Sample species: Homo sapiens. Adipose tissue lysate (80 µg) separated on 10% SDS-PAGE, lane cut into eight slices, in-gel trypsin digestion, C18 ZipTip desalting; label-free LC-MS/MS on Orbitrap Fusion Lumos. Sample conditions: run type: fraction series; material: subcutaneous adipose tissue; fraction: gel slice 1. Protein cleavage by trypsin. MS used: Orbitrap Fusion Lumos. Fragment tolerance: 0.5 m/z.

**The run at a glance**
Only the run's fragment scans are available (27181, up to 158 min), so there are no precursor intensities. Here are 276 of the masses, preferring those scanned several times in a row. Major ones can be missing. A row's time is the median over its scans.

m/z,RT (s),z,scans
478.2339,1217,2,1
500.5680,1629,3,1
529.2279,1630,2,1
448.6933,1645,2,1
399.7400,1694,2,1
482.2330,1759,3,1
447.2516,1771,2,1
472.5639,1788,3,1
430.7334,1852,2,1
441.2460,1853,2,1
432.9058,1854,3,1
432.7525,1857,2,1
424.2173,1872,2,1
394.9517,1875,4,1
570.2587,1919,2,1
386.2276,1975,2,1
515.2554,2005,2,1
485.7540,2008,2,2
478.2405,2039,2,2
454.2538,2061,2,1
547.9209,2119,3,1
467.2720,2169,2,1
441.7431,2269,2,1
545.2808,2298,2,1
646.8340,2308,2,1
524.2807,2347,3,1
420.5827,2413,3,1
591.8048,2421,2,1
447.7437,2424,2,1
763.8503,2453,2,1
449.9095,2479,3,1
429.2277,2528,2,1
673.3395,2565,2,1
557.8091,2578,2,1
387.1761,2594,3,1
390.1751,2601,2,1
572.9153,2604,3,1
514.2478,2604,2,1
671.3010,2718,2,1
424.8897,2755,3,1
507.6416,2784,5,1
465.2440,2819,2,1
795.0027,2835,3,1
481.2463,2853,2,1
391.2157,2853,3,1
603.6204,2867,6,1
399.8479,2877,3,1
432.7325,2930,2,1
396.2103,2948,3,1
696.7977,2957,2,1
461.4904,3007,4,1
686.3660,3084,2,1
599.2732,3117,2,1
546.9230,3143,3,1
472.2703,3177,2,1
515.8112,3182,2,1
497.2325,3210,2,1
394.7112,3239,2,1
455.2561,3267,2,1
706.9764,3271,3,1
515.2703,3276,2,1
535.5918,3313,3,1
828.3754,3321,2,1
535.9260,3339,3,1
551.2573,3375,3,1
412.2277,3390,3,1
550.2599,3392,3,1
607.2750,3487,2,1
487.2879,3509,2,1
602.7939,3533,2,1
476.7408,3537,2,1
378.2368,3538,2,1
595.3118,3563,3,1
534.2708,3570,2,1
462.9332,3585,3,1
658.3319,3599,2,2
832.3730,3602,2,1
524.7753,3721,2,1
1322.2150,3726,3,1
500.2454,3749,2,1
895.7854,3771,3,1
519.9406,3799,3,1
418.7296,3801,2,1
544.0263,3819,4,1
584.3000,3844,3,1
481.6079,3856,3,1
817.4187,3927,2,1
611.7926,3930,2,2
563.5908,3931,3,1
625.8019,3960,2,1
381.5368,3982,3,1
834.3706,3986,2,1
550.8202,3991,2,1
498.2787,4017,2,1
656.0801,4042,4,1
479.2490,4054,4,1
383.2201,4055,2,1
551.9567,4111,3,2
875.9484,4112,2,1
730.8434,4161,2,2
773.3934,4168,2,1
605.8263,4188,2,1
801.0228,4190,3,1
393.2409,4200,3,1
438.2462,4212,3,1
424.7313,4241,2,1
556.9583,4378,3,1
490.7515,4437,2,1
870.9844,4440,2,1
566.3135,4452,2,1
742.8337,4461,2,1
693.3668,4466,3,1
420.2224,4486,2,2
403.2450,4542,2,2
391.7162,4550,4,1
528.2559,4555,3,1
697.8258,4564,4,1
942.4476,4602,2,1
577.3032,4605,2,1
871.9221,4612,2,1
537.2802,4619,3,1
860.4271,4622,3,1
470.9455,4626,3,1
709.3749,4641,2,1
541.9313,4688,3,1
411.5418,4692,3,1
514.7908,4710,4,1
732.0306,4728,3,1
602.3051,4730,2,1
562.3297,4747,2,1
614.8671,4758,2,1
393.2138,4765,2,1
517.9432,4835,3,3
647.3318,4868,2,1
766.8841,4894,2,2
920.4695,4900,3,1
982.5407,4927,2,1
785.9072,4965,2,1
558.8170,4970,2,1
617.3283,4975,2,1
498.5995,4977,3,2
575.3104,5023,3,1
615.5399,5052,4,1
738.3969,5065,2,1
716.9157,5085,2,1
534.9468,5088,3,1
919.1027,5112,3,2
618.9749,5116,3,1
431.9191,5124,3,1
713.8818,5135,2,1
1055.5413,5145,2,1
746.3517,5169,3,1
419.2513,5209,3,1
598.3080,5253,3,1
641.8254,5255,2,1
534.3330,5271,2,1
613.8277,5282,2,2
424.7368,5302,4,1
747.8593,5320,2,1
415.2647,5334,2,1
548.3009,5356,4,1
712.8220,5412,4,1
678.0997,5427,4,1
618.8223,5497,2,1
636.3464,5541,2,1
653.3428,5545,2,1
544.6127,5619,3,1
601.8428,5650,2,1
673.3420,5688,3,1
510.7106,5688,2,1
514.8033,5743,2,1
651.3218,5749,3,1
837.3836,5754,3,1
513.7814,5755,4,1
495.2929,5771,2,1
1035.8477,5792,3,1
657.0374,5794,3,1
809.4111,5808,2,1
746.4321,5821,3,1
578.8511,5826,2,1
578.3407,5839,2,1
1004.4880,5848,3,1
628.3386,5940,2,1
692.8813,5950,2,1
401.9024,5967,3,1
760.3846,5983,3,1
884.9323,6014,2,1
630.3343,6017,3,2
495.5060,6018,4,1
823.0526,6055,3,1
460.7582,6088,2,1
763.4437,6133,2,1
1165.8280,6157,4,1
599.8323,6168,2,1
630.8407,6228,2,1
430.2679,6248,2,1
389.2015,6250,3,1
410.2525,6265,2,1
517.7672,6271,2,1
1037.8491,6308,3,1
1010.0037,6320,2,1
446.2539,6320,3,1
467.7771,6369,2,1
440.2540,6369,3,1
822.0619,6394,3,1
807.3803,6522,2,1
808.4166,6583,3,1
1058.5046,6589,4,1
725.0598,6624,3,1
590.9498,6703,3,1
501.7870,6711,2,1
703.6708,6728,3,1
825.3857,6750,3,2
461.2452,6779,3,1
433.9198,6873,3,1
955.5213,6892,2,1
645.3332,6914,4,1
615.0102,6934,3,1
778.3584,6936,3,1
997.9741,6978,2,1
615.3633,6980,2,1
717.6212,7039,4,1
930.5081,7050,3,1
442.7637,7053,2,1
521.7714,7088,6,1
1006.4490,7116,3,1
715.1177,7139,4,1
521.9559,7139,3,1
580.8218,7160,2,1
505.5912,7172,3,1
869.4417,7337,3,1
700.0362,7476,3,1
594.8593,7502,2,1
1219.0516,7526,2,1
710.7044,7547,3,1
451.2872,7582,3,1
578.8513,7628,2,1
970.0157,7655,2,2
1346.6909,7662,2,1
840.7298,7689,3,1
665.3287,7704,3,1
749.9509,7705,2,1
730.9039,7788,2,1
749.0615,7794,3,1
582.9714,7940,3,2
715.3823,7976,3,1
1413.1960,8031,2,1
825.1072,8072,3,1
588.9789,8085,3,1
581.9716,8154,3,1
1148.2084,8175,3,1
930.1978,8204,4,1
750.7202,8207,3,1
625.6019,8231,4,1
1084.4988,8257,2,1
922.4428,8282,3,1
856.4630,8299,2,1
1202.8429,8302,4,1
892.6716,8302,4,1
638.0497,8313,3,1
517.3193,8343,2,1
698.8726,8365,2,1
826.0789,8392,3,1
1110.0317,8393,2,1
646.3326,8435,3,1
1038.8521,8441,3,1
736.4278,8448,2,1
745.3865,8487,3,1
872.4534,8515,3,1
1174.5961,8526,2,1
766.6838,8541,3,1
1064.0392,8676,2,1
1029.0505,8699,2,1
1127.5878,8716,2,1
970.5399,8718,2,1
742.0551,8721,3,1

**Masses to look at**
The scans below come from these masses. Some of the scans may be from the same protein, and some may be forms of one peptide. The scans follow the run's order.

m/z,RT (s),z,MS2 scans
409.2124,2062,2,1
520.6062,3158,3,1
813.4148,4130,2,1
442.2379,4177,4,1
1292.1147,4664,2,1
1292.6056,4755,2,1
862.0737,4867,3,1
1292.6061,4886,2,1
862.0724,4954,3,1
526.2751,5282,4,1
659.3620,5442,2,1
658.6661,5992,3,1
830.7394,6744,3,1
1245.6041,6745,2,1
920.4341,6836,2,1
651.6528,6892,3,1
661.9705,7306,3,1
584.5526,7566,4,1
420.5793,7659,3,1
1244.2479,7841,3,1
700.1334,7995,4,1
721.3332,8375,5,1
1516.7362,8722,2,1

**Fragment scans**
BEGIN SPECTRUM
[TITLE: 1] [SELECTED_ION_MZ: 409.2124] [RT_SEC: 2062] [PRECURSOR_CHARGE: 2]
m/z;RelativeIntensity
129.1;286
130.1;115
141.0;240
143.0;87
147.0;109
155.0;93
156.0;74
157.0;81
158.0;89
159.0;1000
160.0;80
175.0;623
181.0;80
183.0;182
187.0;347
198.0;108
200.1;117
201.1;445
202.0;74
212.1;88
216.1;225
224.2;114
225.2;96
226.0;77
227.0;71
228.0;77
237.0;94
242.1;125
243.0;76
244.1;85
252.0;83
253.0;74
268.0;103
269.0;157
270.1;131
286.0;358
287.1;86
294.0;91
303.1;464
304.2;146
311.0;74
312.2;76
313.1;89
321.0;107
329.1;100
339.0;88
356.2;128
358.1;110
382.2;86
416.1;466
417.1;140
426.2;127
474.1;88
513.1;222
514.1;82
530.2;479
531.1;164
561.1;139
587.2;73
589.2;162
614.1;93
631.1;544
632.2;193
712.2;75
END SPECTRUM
Candidates:
* DATNIQR, probability 99%
Protein: Spectrin alpha chain, erythrocytic 1 (SPTA1, P02549)
Peaks accounted for: 175.0 [y1] | 303.1 [y2] | 416.1 [y3] | 530.2 [y4] | 631.1 [y5] | 187.0 [b2] | 158.0 [y1-NH3] | 286.0 [y2-NH3] | 159.0 [a2] | 417.1 [y3 13C] | 531.1 [y4 13C] | 632.2 [y5 13C]

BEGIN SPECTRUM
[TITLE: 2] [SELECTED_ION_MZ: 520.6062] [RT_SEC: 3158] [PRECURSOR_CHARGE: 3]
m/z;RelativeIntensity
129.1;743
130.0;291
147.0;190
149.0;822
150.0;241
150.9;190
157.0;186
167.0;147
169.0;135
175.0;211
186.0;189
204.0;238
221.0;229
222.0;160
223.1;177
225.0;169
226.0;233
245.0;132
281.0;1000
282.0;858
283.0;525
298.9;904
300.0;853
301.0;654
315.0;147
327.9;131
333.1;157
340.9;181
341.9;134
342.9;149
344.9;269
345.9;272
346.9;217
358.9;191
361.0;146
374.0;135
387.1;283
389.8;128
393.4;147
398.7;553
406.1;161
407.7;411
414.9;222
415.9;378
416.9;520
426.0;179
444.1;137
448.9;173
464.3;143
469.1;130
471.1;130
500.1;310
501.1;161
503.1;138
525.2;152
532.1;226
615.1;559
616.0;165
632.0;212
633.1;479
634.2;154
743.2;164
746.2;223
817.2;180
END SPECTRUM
Candidates:
* RDDLDKAITAQEGK, probability 99%
Protein: Spectrin alpha chain, erythrocytic 1 (SPTA1, P02549)
Peaks accounted for: 147.0 [y1] | 204.0 [y2] | 333.1 [y3] | 167.0 [y3(2+)] | 532.1 [y5] | 633.1 [y6] | 746.2 [y7] | 374.0 [y7(2+)] | 817.2 [y8] | 387.1 [b3] | 500.1 [b4] | 615.1 [b5] | 743.2 [b6] | 407.7 [b7(2+)] | 186.0 [y2-H2O] | 315.0 [y3-H2O] | 398.7 [b7-H2O(2+)] | 129.1 [a1] | 464.3 [b8(2+) or y9-H2O(2+)] | 616.0 [b5 13C] | 634.2 [y6 13C]

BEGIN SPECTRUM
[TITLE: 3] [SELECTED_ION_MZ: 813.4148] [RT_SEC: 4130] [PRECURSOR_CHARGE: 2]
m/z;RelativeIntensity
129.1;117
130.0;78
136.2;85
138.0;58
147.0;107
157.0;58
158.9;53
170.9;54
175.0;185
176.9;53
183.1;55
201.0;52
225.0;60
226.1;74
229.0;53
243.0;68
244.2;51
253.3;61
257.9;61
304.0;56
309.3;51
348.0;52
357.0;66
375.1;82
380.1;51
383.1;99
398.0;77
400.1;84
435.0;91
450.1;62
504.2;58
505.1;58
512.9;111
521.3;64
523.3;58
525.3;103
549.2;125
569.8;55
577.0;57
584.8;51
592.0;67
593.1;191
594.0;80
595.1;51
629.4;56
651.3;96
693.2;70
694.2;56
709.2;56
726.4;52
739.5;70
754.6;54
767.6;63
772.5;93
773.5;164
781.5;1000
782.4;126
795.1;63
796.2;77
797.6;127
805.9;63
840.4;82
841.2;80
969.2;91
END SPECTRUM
Candidates:
* RLAHDEFPM(+15.99)LPQR, probability 90%
Protein: Spectrin alpha chain, erythrocytic 1 (SPTA1, P02549)
Peaks accounted for: 175.0 [y1] | 400.1 [y3] | 593.1 [b5] | 157.0 [y1-H2O] | 383.1 [y3-NH3] | 129.1 [a1] | 450.1 [a4] | 594.0 [b5 13C]

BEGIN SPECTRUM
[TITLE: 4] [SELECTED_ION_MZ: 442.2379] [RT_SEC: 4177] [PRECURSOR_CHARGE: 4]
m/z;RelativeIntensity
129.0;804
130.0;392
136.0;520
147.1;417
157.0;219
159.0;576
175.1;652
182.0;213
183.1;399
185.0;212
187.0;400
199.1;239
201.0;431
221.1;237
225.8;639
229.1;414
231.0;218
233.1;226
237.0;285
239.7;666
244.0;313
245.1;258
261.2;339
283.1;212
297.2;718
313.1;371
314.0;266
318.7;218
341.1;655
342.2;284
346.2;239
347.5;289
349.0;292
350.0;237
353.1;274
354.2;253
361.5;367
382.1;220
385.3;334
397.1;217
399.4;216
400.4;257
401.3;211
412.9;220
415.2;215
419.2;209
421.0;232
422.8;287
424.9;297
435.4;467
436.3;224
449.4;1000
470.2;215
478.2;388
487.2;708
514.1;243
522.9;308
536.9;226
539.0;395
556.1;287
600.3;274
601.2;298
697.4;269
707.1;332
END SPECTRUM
Candidates:
* RLAHDEFPMLPQRR, probability 99%
Protein: Spectrin alpha chain, erythrocytic 1 (SPTA1, P02549)
Peaks accounted for: 175.1 [y1] | 556.1 [y4] | 449.4 [y7(2+)] | 522.9 [y8(2+)] | 341.1 [b3] | 478.2 [b4] | 239.7 [b4(2+)] | 297.2 [b5(2+)] | 435.4 [b7(2+)] | 129.0 [a1] | 313.1 [a3 or y2-H2O]

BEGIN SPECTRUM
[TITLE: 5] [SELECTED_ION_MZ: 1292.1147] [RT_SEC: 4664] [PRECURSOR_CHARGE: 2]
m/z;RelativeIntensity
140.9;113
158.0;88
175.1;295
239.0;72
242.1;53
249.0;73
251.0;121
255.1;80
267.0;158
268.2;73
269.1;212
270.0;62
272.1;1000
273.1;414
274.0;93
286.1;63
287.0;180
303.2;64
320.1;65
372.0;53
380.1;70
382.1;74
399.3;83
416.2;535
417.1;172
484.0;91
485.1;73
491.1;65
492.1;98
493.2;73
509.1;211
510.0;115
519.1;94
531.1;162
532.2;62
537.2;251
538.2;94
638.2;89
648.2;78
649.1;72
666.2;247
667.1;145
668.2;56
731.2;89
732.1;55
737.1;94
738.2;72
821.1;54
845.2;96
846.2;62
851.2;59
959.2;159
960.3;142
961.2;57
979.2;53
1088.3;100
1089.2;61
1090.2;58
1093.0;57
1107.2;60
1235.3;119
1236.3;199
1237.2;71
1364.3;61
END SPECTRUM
Candidates:
* GTQLHEANQQLQFENNAEDLQR, probability 99%
Protein: Spectrin alpha chain, erythrocytic 1 (SPTA1, P02549)
Peaks accounted for: 175.1 [y1] | 303.2 [y2] | 416.2 [y3] | 531.1 [y4] | 731.2 [y6] | 845.2 [y7] | 959.2 [y8] | 1088.3 [y9] | 1235.3 [y10] | 287.0 [b3] | 537.2 [b5] | 666.2 [b6] | 737.1 [b7] | 851.2 [b8] | 979.2 [b9] | 1107.2 [b10] | 158.0 [y1-NH3] | 286.1 [y2-NH3] | 140.9 [b2-H2O] | 269.1 [b3-H2O] | 382.1 [b4-H2O] | 519.1 [b5-H2O] | 648.2 [b6-H2O] | 372.0 [a4] | 509.1 [a5] | 638.2 [a6] | 417.1 [y3 13C] | 532.2 [y4 13C] | 538.2 [b5 13C] | 846.2 [y7 13C]

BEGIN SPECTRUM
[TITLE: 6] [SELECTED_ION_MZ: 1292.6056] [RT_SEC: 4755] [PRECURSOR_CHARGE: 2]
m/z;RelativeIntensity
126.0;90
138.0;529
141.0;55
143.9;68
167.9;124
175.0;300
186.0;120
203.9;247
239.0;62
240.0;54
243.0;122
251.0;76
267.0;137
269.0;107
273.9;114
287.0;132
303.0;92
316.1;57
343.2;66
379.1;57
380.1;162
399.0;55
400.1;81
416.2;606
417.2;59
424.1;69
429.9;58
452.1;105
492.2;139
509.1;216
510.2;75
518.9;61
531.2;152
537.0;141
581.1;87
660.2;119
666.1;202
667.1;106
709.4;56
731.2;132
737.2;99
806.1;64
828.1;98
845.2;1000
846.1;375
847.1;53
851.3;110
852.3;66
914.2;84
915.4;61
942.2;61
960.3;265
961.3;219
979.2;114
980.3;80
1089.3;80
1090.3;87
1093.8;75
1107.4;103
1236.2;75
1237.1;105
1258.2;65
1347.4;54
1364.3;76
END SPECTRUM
Compared with scan 5, this peptide measures about 0.98 Da heavier. Recurring here: scan 5's b9, b10, y1, y2, y3, y4, y6 and y7.
Candidates:
* GTQLHEANQQLQFEN(+0.98)NAEDLQR, probability 85%
* GTQLHEANQQLQFENN(+0.98)AEDLQR, probability 10%
Protein: Spectrin alpha chain, erythrocytic 1 (SPTA1, P02549)
Peaks accounted for (first sequence): 175.0 [y1] | 303.0 [y2] | 416.2 [y3] | 531.2 [y4] | 660.2 [y5] | 731.2 [y6] | 845.2 [y7] | 960.3 [y8] | 1364.3 [y11] | 287.0 [b3] | 400.1 [b4] | 537.0 [b5] | 666.1 [b6] | 737.2 [b7] | 851.3 [b8] | 979.2 [b9] | 1107.4 [b10] | 942.2 [y8-H2O] | 1347.4 [y11-NH3] | 141.0 [b2-H2O] | 269.0 [b3-H2O] | 1090.3 [b10-NH3] | 509.1 [a5] | 709.4 [a7] | 417.2 [y3 13C] | 667.1 [b6 13C] | 846.1 [y7 13C] | 852.3 [b8 13C] | 980.3 [b9 13C]

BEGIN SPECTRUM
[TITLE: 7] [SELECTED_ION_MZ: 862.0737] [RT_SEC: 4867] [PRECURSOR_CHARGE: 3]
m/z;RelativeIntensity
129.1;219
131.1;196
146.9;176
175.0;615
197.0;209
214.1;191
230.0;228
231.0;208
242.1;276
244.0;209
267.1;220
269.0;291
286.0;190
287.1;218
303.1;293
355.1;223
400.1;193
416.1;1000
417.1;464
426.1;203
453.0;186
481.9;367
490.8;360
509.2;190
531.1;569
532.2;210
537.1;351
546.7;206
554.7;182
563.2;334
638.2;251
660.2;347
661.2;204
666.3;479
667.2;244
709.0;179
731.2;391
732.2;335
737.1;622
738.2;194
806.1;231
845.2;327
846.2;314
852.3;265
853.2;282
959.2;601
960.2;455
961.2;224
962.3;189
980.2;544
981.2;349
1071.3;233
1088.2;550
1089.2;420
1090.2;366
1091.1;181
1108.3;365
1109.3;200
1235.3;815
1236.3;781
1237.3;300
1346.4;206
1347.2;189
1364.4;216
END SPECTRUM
The same neutral mass as scan 6, in a different charge state, but 2 min later. A modification may sit on another residue here, which would move the fragments between the two sites. The peaks in common include scan 6's b7, y1, y2, y3, y4, y5, y6 and y7.
Candidates:
* GTQLHEAN(+0.98)QQLQFENNAEDLQR, probability 65%
* GTQLHEANQ(+0.98)QLQFENNAEDLQR, probability 20%
* something unlisted, probability 15%
Protein: Spectrin alpha chain, erythrocytic 1 (SPTA1, P02549)
Peaks accounted for (first sequence): 175.0 [y1] | 303.1 [y2] | 416.1 [y3] | 531.1 [y4] | 660.2 [y5] | 731.2 [y6] | 845.2 [y7] | 959.2 [y8] | 1088.2 [y9] | 1235.3 [y10] | 287.1 [b3] | 400.1 [b4] | 537.1 [b5] | 737.1 [b7] | 852.3 [b8] | 980.2 [b9] | 490.8 [b9(2+)] | 1108.3 [b10] | 554.7 [b10(2+)] | 286.0 [y2-NH3] | 1071.3 [y9-NH3] | 1346.4 [y11-NH3] | 269.0 [b3-H2O or b5(2+)] | 666.3 [b6 or b12-H2O(2+)] | 532.2 [y4 13C] | 738.2 [b7 13C] | 960.2 [y8 13C] | 981.2 [b9 13C] | 1089.2 [y9 13C] | 1109.3 [b10 13C] | 1236.3 [y10 13C] | 1347.2 [y11-NH3 13C]

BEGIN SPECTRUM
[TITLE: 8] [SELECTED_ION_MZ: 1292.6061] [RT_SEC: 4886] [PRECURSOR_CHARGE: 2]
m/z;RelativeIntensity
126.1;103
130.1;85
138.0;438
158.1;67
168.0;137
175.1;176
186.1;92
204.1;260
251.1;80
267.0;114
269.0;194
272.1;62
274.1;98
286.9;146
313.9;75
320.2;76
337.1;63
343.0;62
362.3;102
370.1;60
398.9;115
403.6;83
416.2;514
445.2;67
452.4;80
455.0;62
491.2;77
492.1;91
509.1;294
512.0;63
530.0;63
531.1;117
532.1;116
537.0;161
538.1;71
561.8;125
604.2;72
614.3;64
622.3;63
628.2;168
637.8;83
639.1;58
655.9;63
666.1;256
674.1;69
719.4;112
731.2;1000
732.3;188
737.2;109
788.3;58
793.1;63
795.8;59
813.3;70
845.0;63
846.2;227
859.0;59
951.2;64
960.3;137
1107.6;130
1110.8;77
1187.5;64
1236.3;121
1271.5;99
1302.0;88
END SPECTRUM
The same precursor as scan 6, but 2 min later. A modification may sit on another residue here, which would move the fragments between the two sites. The peaks in common include that scan's b5, b6, b7, y1, y3, y4, y6 and y8.
Candidates:
* GTQLHEANQQLQFENN(+0.98)AEDLQR, probability 90%
* GTQLHEANQQLQFEN(+0.98)NAEDLQR, probability 5%
Protein: Spectrin alpha chain, erythrocytic 1 (SPTA1, P02549)
Peaks accounted for (first sequence): 175.1 [y1] | 416.2 [y3] | 531.1 [y4] | 731.2 [y6] | 846.2 [y7] | 960.3 [y8] | 1236.3 [y10] | 286.9 [b3] | 537.0 [b5] | 666.1 [b6] | 737.2 [b7] | 158.1 [y1-NH3] | 269.0 [b3-H2O] | 719.4 [b7-H2O] | 509.1 [a5] | 951.2 [a9] | 538.1 [b5 13C] | 732.3 [y6 13C]

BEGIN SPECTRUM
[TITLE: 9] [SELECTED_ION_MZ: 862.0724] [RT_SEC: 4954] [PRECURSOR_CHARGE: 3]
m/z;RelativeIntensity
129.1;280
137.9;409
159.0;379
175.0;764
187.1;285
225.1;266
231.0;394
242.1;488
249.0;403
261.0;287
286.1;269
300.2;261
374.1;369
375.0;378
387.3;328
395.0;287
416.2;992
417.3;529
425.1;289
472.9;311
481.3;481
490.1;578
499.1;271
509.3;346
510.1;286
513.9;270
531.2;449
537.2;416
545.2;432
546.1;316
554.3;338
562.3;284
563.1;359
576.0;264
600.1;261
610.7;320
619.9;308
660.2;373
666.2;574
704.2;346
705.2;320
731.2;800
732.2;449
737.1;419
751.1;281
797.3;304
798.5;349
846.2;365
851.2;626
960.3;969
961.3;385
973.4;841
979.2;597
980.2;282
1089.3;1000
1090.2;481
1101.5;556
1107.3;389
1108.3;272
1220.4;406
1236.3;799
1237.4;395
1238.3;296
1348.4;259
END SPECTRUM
The same neutral mass as scan 6, in a different charge state, but 3 min later. A modification may sit on another residue here, which would move the fragments between the two sites. Shared peaks include that scan's b9, b10, y1, y3, y4, y5, y6 and y8.
Candidates:
* GTQLHEANQQLQFENN(+0.98)AEDLQR, probability 85%
* GTQLHEANQQLQFEN(+0.98)NAEDLQR, probability 10%
Protein: Spectrin alpha chain, erythrocytic 1 (SPTA1, P02549)
Peaks accounted for (first sequence): 175.0 [y1] | 416.2 [y3] | 531.2 [y4] | 660.2 [y5] | 731.2 [y6] | 846.2 [y7] | 960.3 [y8] | 1089.3 [y9] | 1236.3 [y10] | 159.0 [b2] | 537.2 [b5] | 666.2 [b6] | 737.1 [b7] | 851.2 [b8] | 979.2 [b9] | 490.1 [b9(2+)] | 1107.3 [b10] | 554.3 [b10(2+)] | 1220.4 [b11] | 610.7 [b11(2+)] | 1348.4 [b12] | 286.1 [y2-NH3] | 732.2 [y6 13C] | 961.3 [y8 13C] | 980.2 [b9 13C] | 1090.2 [y9 13C] | 1108.3 [b10 13C] | 1237.4 [y10 13C]

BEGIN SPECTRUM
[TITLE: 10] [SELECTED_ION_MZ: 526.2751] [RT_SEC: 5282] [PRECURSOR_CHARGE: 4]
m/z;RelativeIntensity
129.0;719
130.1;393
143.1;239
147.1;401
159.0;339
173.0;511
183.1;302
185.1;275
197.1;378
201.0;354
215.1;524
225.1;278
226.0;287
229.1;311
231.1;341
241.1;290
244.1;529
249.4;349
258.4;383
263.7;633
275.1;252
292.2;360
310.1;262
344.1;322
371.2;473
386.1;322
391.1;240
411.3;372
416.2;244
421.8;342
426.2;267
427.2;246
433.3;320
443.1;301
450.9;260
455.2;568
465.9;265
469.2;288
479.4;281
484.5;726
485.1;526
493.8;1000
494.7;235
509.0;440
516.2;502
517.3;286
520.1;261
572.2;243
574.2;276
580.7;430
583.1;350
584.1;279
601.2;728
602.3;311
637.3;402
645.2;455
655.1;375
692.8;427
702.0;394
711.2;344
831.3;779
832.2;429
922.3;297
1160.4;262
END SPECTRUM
Candidates:
* KAENTGVELDDVWELQKK, probability 99%
Protein: Spectrin alpha chain, erythrocytic 1 (SPTA1, P02549)
Peaks accounted for: 147.1 [y1] | 275.1 [y2] | 516.2 [y4] | 645.2 [y5] | 831.3 [y6] | 416.2 [y6(2+)] | 465.9 [y7(2+)] | 1160.4 [y9] | 580.7 [y9(2+)] | 637.3 [y10(2+)] | 702.0 [y11(2+)] | 443.1 [b4] | 601.2 [b6] | 426.2 [b4-NH3] | 520.1 [b10-H2O(2+) or y13(3+)] | 572.2 [y9-NH3(2+) or y9-H2O(2+)] | 159.0 [immonium W] | 602.3 [b6 13C] | 832.2 [y6 13C]

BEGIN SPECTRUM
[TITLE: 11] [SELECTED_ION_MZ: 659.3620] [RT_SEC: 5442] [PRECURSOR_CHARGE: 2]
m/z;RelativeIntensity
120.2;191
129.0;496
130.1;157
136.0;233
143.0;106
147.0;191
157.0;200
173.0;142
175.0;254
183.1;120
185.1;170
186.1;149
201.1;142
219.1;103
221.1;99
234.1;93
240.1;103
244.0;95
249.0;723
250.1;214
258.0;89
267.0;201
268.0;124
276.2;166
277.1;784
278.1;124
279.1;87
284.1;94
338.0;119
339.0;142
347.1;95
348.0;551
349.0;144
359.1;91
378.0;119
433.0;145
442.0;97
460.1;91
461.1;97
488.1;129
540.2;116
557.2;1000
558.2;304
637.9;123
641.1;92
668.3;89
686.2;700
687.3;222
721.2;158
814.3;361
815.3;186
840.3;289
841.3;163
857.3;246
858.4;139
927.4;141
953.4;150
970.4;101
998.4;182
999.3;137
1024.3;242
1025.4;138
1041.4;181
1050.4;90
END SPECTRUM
Candidates:
* FEALK(+43.01)EPLATR, probability 90%
Protein: Spectrin alpha chain, erythrocytic 1 (SPTA1, P02549)
Peaks accounted for: 175.0 [y1] | 276.2 [y2] | 347.1 [y3] | 460.1 [y4] | 557.2 [y5] | 686.2 [y6] | 857.3 [y7] | 970.4 [y8] | 1041.4 [y9] | 277.1 [b2] | 348.0 [b3] | 461.1 [b4] | 157.0 [y1-H2O] | 258.0 [y2-H2O] | 540.2 [y5-NH3] | 668.3 [y6-H2O] | 840.3 [b7-H2O] | 249.0 [a2] | 953.4 [b8-H2O or y8-NH3] | 558.2 [y5 13C] | 687.3 [y6 13C] | 841.3 [b7-H2O 13C]

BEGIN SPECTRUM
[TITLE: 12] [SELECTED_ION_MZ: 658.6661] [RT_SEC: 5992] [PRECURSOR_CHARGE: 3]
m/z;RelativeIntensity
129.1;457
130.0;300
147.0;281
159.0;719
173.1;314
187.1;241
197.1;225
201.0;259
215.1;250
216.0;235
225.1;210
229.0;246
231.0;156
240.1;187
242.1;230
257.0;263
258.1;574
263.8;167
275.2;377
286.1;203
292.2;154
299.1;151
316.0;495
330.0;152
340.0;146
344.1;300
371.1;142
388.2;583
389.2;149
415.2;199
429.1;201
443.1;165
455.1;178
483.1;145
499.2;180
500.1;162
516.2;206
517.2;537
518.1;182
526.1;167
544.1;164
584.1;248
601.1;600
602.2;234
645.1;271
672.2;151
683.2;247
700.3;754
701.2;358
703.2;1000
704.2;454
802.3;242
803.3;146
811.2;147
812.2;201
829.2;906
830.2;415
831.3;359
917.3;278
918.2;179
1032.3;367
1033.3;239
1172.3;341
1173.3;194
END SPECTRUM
Against scan 10, the neutral mass is about 128.09 Da lighter. Recurring here: that scan's b4, b6 and y1. Shifted by that mass: scan 10's y4 to 388.2 (y3 here), y5 to 517.2 (y4 here), y6 to 703.2 (y5 here), y9 to 1032.3 (y8 here).
Candidates:
* KAENTGVELDDVWELQK, probability 99%
Protein: Spectrin alpha chain, erythrocytic 1 (SPTA1, P02549)
Peaks accounted for: 147.0 [y1] | 275.2 [y2] | 388.2 [y3] | 517.2 [y4] | 703.2 [y5] | 802.3 [y6] | 917.3 [y7] | 1032.3 [y8] | 443.1 [b4] | 544.1 [b5] | 601.1 [b6] | 700.3 [b7] | 829.2 [b8] | 1172.3 [b11] | 129.1 [y1-H2O] | 257.0 [y2-H2O] | 371.1 [y3-NH3] | 499.2 [y4-H2O] | 526.1 [b5-H2O] | 584.1 [b6-NH3] | 683.2 [b7-NH3] | 672.2 [a7] | 415.2 [b8(2+) or a4] | 159.0 [immonium W] | 389.2 [y3 13C] | 518.1 [y4 13C] | 602.2 [b6 13C] | 701.2 [b7 13C] | 704.2 [y5 13C] | 803.3 [y6 13C] | 830.2 [b8 13C] | 918.2 [y7 13C] | 1033.3 [y8 13C] | 1173.3 [b11 13C]

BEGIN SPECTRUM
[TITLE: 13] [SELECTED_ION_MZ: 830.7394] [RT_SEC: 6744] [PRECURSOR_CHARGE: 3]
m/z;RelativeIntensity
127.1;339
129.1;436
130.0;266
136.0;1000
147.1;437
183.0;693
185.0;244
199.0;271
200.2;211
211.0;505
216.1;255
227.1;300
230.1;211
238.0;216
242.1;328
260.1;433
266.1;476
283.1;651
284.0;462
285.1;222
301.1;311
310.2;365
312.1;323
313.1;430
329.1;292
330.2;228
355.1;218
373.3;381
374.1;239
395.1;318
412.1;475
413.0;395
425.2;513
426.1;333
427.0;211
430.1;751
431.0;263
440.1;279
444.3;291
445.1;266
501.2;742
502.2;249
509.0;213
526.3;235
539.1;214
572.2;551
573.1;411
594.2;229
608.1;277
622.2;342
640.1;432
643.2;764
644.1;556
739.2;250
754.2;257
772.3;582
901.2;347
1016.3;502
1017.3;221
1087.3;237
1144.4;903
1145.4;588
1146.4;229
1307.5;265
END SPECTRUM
Candidates:
* EK(+43.01)EPIVDNTNYGADEEAAGALLK, probability 90%
Protein: Spectrin alpha chain, erythrocytic 1 (SPTA1, P02549)
Peaks accounted for: 147.1 [y1] | 260.1 [y2] | 373.3 [y3] | 444.3 [y4] | 501.2 [y5] | 572.2 [y6] | 643.2 [y7] | 772.3 [y8] | 901.2 [y9] | 1016.3 [y10] | 1087.3 [y11] | 1144.4 [y12] | 1307.5 [y13] | 301.1 [b2] | 430.1 [b3] | 640.1 [b5] | 739.2 [b6] | 355.1 [y3-H2O] | 622.2 [b5-H2O] | 509.0 [b4-H2O or y10(2+)] | 136.0 [immonium Y] | 431.0 [b3 13C] | 502.2 [y5 13C] | 1017.3 [y10 13C] | 1145.4 [y12 13C]

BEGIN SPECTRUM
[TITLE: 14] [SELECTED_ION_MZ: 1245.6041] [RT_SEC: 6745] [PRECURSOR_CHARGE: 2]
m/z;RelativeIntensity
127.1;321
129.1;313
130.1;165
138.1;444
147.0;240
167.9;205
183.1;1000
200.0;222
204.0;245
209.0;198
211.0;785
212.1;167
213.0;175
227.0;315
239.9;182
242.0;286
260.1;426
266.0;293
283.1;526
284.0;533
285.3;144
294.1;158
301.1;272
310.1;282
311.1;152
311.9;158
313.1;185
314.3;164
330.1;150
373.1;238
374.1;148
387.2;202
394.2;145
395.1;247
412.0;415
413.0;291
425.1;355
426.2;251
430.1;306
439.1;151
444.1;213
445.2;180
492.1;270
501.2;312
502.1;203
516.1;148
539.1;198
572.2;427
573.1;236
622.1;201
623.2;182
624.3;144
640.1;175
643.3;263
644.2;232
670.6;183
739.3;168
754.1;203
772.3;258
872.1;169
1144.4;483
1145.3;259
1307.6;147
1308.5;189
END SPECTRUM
The same neutral mass as scan 13, in a different charge state and at about the same time. The peaks in common include that scan's y3, y4, y5, y6, y7, y8, y12 and y13.
Candidates:
* EK(+43.01)EPIVDNTNYGADEEAAGALLK, probability 90%
Protein: Spectrin alpha chain, erythrocytic 1 (SPTA1, P02549)
Peaks accounted for: 147.0 [y1] | 260.1 [y2] | 373.1 [y3] | 444.1 [y4] | 501.2 [y5] | 572.2 [y6] | 643.3 [y7] | 772.3 [y8] | 1144.4 [y12] | 1307.6 [y13] | 301.1 [b2] | 430.1 [b3] | 640.1 [b5] | 739.3 [b6] | 242.0 [y2-H2O] | 283.1 [b2-H2O] | 284.0 [b2-NH3] | 412.0 [b3-H2O] | 622.1 [b5-H2O] | 1145.3 [y12 13C]

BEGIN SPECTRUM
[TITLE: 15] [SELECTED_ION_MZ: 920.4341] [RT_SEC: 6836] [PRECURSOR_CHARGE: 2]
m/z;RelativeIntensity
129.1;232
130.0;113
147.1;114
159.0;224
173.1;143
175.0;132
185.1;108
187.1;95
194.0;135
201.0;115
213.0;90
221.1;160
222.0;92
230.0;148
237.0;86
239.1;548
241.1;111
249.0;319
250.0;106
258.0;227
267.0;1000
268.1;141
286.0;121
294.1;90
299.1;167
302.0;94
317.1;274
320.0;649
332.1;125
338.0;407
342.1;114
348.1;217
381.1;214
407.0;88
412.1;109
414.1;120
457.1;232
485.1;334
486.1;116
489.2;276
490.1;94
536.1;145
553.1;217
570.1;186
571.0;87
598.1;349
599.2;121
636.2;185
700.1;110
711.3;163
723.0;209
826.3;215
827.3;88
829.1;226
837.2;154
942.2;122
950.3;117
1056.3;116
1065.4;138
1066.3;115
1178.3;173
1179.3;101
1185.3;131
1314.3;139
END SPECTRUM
Candidates:
* HEAFLLDLNSFGDSM(+15.99)K, probability 99%
Protein: Spectrin alpha chain, erythrocytic 1 (SPTA1, P02549)
Peaks accounted for: 147.1 [y1] | 294.1 [y2] | 381.1 [y3] | 553.1 [y5] | 700.1 [y6] | 267.0 [b2] | 338.0 [b3] | 485.1 [b4] | 598.1 [b5] | 711.3 [b6] | 826.3 [b7] | 249.0 [b2-H2O] | 320.0 [b3-H2O] | 239.1 [a2] | 457.1 [a4] | 570.1 [a5] | 486.1 [b4 13C] | 599.2 [b5 13C] | 827.3 [b7 13C]

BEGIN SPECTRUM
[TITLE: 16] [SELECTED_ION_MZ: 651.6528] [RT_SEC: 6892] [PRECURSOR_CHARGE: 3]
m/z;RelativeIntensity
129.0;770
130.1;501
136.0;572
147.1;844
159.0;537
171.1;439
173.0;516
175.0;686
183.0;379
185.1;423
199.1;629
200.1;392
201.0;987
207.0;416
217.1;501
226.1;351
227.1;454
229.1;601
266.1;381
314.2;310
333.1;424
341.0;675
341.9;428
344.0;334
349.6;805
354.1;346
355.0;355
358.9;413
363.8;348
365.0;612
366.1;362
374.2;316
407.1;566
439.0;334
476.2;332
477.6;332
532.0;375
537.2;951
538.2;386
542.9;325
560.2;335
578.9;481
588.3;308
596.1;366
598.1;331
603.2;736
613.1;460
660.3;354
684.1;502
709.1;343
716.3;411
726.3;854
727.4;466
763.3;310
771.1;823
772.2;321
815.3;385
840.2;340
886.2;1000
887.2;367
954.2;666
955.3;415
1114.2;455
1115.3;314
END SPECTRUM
Candidates:
* KHEAFLLDLN(+0.98)SFGDSMK, probability 95%
Protein: Spectrin alpha chain, erythrocytic 1 (SPTA1, P02549)
Peaks accounted for: 147.1 [y1] | 365.0 [y3] | 537.2 [y5] | 684.1 [y6] | 771.1 [y7] | 886.2 [y8] | 613.1 [b5] | 726.3 [b6] | 363.8 [b6(2+)] | 477.6 [b8(2+)] | 538.2 [y5 13C] | 727.4 [b6 13C] | 772.2 [y7 13C] | 887.2 [y8 13C]

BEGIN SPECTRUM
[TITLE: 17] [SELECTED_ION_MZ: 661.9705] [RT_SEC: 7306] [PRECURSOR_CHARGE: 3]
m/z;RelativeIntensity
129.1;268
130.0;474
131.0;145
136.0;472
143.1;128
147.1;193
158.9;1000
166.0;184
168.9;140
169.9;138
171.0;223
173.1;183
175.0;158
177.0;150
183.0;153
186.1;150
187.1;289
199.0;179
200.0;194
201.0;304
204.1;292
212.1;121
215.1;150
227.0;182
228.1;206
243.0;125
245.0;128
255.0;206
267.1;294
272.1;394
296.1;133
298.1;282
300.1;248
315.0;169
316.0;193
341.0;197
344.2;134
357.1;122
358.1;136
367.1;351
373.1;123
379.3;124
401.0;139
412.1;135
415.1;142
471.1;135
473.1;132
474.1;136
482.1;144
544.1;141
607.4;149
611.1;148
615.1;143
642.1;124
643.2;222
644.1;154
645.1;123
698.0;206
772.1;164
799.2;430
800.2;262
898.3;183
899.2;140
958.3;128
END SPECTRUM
Candidates:
* WLEDVEWQVTSEDYGK, probability 99%
Protein: Spectrin alpha chain, erythrocytic 1 (SPTA1, P02549)
Peaks accounted for: 147.1 [y1] | 204.1 [y2] | 367.1 [y3] | 482.1 [y4] | 611.1 [y5] | 799.2 [y7] | 898.3 [y8] | 300.1 [b2] | 643.2 [b5] | 958.3 [b7] | 130.0 [y1-NH3] | 272.1 [a2] | 136.0 [immonium Y] | 158.9 [immonium W] | 800.2 [y7 13C]

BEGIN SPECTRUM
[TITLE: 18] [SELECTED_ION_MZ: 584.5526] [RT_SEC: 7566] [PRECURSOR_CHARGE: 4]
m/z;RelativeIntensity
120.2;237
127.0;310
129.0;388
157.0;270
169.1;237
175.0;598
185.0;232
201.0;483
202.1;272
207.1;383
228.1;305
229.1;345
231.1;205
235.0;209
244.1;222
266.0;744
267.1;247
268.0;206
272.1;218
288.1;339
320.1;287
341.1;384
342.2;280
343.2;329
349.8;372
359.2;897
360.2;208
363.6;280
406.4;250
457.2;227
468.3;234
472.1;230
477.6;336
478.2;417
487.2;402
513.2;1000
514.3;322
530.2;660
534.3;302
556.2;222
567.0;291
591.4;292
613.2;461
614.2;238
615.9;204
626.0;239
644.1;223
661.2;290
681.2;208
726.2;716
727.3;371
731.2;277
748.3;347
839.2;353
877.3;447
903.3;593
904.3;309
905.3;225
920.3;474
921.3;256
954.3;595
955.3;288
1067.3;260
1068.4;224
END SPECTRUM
Candidates: not identified

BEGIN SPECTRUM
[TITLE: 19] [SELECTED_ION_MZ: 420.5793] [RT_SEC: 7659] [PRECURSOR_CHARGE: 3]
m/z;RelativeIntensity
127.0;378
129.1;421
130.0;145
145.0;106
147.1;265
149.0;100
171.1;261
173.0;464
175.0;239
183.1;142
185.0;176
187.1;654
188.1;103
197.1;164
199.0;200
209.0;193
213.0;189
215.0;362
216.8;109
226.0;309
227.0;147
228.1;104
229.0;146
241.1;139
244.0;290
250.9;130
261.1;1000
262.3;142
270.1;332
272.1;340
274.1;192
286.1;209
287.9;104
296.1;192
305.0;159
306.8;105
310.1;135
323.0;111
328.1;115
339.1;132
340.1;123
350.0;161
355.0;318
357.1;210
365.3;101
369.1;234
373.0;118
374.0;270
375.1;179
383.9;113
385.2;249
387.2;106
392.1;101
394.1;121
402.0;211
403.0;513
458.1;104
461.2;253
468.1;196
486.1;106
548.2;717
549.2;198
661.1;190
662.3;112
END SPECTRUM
Candidates:
* GDVLTLLSSINK, probability 99%
Protein: Spectrin alpha chain, erythrocytic 1 (SPTA1, P02549)
Peaks accounted for: 147.1 [y1] | 261.1 [y2] | 461.2 [y4] | 548.2 [y5] | 173.0 [b2] | 272.1 [b3] | 385.2 [b4] | 486.1 [b5] | 129.1 [y1-H2O] | 145.0 [a2] | 549.2 [y5 13C]

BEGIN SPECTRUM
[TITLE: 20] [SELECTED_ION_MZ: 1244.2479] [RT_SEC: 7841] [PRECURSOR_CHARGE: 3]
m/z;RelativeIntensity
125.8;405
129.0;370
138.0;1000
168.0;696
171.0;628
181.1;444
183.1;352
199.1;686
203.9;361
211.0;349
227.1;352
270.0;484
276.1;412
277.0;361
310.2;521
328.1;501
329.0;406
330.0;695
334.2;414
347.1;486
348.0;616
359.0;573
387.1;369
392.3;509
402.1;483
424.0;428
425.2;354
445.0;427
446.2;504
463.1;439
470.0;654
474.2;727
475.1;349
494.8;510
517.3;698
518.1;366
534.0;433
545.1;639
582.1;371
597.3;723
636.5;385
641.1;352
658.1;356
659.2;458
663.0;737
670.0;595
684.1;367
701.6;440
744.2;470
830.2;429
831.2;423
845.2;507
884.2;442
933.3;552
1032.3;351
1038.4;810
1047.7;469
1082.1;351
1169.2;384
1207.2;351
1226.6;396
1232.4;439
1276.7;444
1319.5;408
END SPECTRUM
Candidates:
* ADM(+15.99)EAEAPTFQALEDFSAELIDSGHHASPEIEKK at M+1, probability 85%
* something unlisted, probability 15%
Protein: Spectrin alpha chain, erythrocytic 1 (SPTA1, P02549)
Peaks accounted for: 517.3 [y4] | 830.2 [y7] | 1038.4 [y9] | 1232.4 [y11] | 1319.5 [y12] | 1226.6 [y22(2+)] | 334.2 [b3] | 463.1 [b4] | 534.0 [b5] | 663.0 [b6] | 129.0 [y1-H2O]

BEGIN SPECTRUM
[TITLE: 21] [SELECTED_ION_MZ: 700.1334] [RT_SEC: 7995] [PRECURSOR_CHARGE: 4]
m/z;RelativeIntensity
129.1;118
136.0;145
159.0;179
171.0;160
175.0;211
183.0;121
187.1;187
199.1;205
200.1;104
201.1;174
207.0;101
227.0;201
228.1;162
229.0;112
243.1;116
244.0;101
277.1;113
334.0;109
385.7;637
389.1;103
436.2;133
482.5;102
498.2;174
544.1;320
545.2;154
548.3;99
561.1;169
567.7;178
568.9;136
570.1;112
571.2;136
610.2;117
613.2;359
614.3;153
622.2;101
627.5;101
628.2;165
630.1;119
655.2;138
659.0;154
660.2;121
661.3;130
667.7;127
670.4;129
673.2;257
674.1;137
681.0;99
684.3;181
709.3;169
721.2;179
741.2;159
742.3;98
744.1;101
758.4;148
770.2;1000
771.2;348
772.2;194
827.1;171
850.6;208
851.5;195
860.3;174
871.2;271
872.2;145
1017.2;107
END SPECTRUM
Candidates:
* LRDIN(+0.98)KVADDLLFEGLLTPEGAQIR, probability 85%
* something unlisted, probability 15%
Protein: Spectrin alpha chain, erythrocytic 1 (SPTA1, P02549)
Peaks accounted for: 175.0 [y1] | 544.1 [y5] | 673.2 [y6] | 770.2 [y7] | 385.7 [y7(2+)] | 871.2 [y8] | 498.2 [b4] | 613.2 [b5] | 741.2 [b6] | 571.2 [b10(2+)] | 684.3 [b12(2+)] | 655.2 [y6-H2O] | 545.2 [y5 13C] | 614.3 [b5 13C] | 674.1 [y6 13C] | 742.3 [b6 13C] | 771.2 [y7 13C] | 872.2 [y8 13C]

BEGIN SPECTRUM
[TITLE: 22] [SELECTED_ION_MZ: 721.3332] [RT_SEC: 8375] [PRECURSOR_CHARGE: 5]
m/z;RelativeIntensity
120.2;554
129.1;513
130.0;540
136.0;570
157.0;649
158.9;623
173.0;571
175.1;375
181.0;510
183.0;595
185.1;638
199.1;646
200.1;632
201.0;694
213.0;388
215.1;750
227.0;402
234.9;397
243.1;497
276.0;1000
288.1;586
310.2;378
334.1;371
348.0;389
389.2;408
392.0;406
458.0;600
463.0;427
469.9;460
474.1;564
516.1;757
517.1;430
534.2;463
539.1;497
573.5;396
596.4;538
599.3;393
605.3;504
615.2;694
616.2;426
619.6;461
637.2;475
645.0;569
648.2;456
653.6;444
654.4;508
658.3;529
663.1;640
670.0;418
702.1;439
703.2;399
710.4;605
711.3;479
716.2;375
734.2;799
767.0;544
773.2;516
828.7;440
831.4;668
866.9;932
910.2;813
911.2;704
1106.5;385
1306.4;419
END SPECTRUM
Candidates:
* ADM(+15.99)EAEAPTFQALEDFSAELIDSGHHASPEIEK at M+1, probability 99%
Protein: Spectrin alpha chain, erythrocytic 1 (SPTA1, P02549)
Peaks accounted for: 276.0 [y2] | 389.2 [y3] | 615.2 [y5] | 702.1 [y6] | 773.2 [y7] | 1306.4 [y12] | 866.9 [y16(2+)] | 334.1 [b3] | 463.0 [b4] | 663.1 [b6] | 734.2 [b7] | 716.2 [b7-H2O]

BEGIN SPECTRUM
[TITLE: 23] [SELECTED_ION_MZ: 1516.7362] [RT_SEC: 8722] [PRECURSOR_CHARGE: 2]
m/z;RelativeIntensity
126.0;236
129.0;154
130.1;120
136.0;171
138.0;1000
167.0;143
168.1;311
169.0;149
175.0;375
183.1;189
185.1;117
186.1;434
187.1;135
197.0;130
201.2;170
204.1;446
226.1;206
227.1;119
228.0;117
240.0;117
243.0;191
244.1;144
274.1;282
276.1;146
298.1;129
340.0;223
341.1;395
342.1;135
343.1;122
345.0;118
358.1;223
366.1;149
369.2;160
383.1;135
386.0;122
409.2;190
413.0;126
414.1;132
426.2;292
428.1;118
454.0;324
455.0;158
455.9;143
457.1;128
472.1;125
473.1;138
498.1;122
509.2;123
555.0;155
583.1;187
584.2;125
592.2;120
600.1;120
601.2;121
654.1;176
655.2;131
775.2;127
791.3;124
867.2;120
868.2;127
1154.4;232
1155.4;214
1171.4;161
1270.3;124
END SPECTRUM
Candidates:
* QNDLEANVQFQQYLADLHEAETWIR at M+1, probability 50%
* QN(+0.98)DLEANVQFQQYLADLHEAETWIR, probability 5%
* something unlisted, probability 45%
Protein: Spectrin alpha chain, erythrocytic 1 (SPTA1, P02549), if the peptide is right
Peaks accounted for (first sequence): 175.0 [y1] | 775.2 [y6] | 1154.4 [y9] | 243.0 [b2] | 358.1 [b3] | 600.1 [b5] | 226.1 [b2-NH3] | 340.0 [b3-H2O] | 341.1 [b3-NH3] | 454.0 [b4-NH3] | 583.1 [b5-NH3] | 654.1 [b6-NH3] | 867.2 [b8-NH3] | 136.0 [immonium Y] | 1155.4 [y9 13C]

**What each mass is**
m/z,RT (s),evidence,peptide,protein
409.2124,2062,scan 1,DATNIQR,SPTA1
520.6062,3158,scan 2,RDDLDKAITAQEGK,SPTA1
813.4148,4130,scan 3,RLAHDEFPM(+15.99)LPQR,SPTA1
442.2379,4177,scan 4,RLAHDEFPMLPQRR,SPTA1
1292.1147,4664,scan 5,GTQLHEANQQLQFENNAEDLQR,SPTA1
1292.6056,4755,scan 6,GTQLHEANQQLQFEN(+0.98)NAEDLQR (site uncertain),SPTA1
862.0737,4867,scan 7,GTQLHEAN(+0.98)QQLQFENNAEDLQR (site uncertain),SPTA1
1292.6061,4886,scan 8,GTQLHEANQQLQFENN(+0.98)AEDLQR (site uncertain),SPTA1
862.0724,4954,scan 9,GTQLHEANQQLQFENN(+0.98)AEDLQR (site uncertain),SPTA1
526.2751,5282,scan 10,KAENTGVELDDVWELQKK,SPTA1
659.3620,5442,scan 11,FEALK(+43.01)EPLATR,SPTA1
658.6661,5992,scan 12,KAENTGVELDDVWELQK,SPTA1
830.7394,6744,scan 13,EK(+43.01)EPIVDNTNYGADEEAAGALLK,SPTA1
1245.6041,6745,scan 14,EK(+43.01)EPIVDNTNYGADEEAAGALLK,SPTA1
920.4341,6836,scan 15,HEAFLLDLNSFGDSM(+15.99)K,SPTA1
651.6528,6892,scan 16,KHEAFLLDLN(+0.98)SFGDSMK,SPTA1
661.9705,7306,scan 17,WLEDVEWQVTSEDYGK,SPTA1
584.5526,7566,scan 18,unlabelled,-
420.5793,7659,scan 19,GDVLTLLSSINK,SPTA1
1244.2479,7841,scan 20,ADM(+15.99)EAEAPTFQALEDFSAELIDSGHHASPEIEKK at M+1,SPTA1
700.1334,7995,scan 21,LRDIN(+0.98)KVADDLLFEGLLTPEGAQIR,SPTA1
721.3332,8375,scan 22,ADM(+15.99)EAEAPTFQALEDFSAELIDSGHHASPEIEK at M+1,SPTA1
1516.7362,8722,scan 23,QNDLEANVQFQQYLADLHEAETWIR at M+1 (only a guess),"SPTA1, if the peptide is right"

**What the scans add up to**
- Scans 1, 2, 3, 4, 5, 6, 7, 8, 9, 10, 11, 12, 13, 14, 15, 16, 17, 19, 20, 21 and 22: 16 peptides of Spectrin alpha chain, erythrocytic 1 (SPTA1, P02549). These scans cover residues 680-717, 775-785, 917-956, 1001-1012, 1033-1046, 1102-1119, 1134-1158, 1336-1369, 1436-1449 and 1530-1536 of its 2419 residues. Scan 23 may belong here too.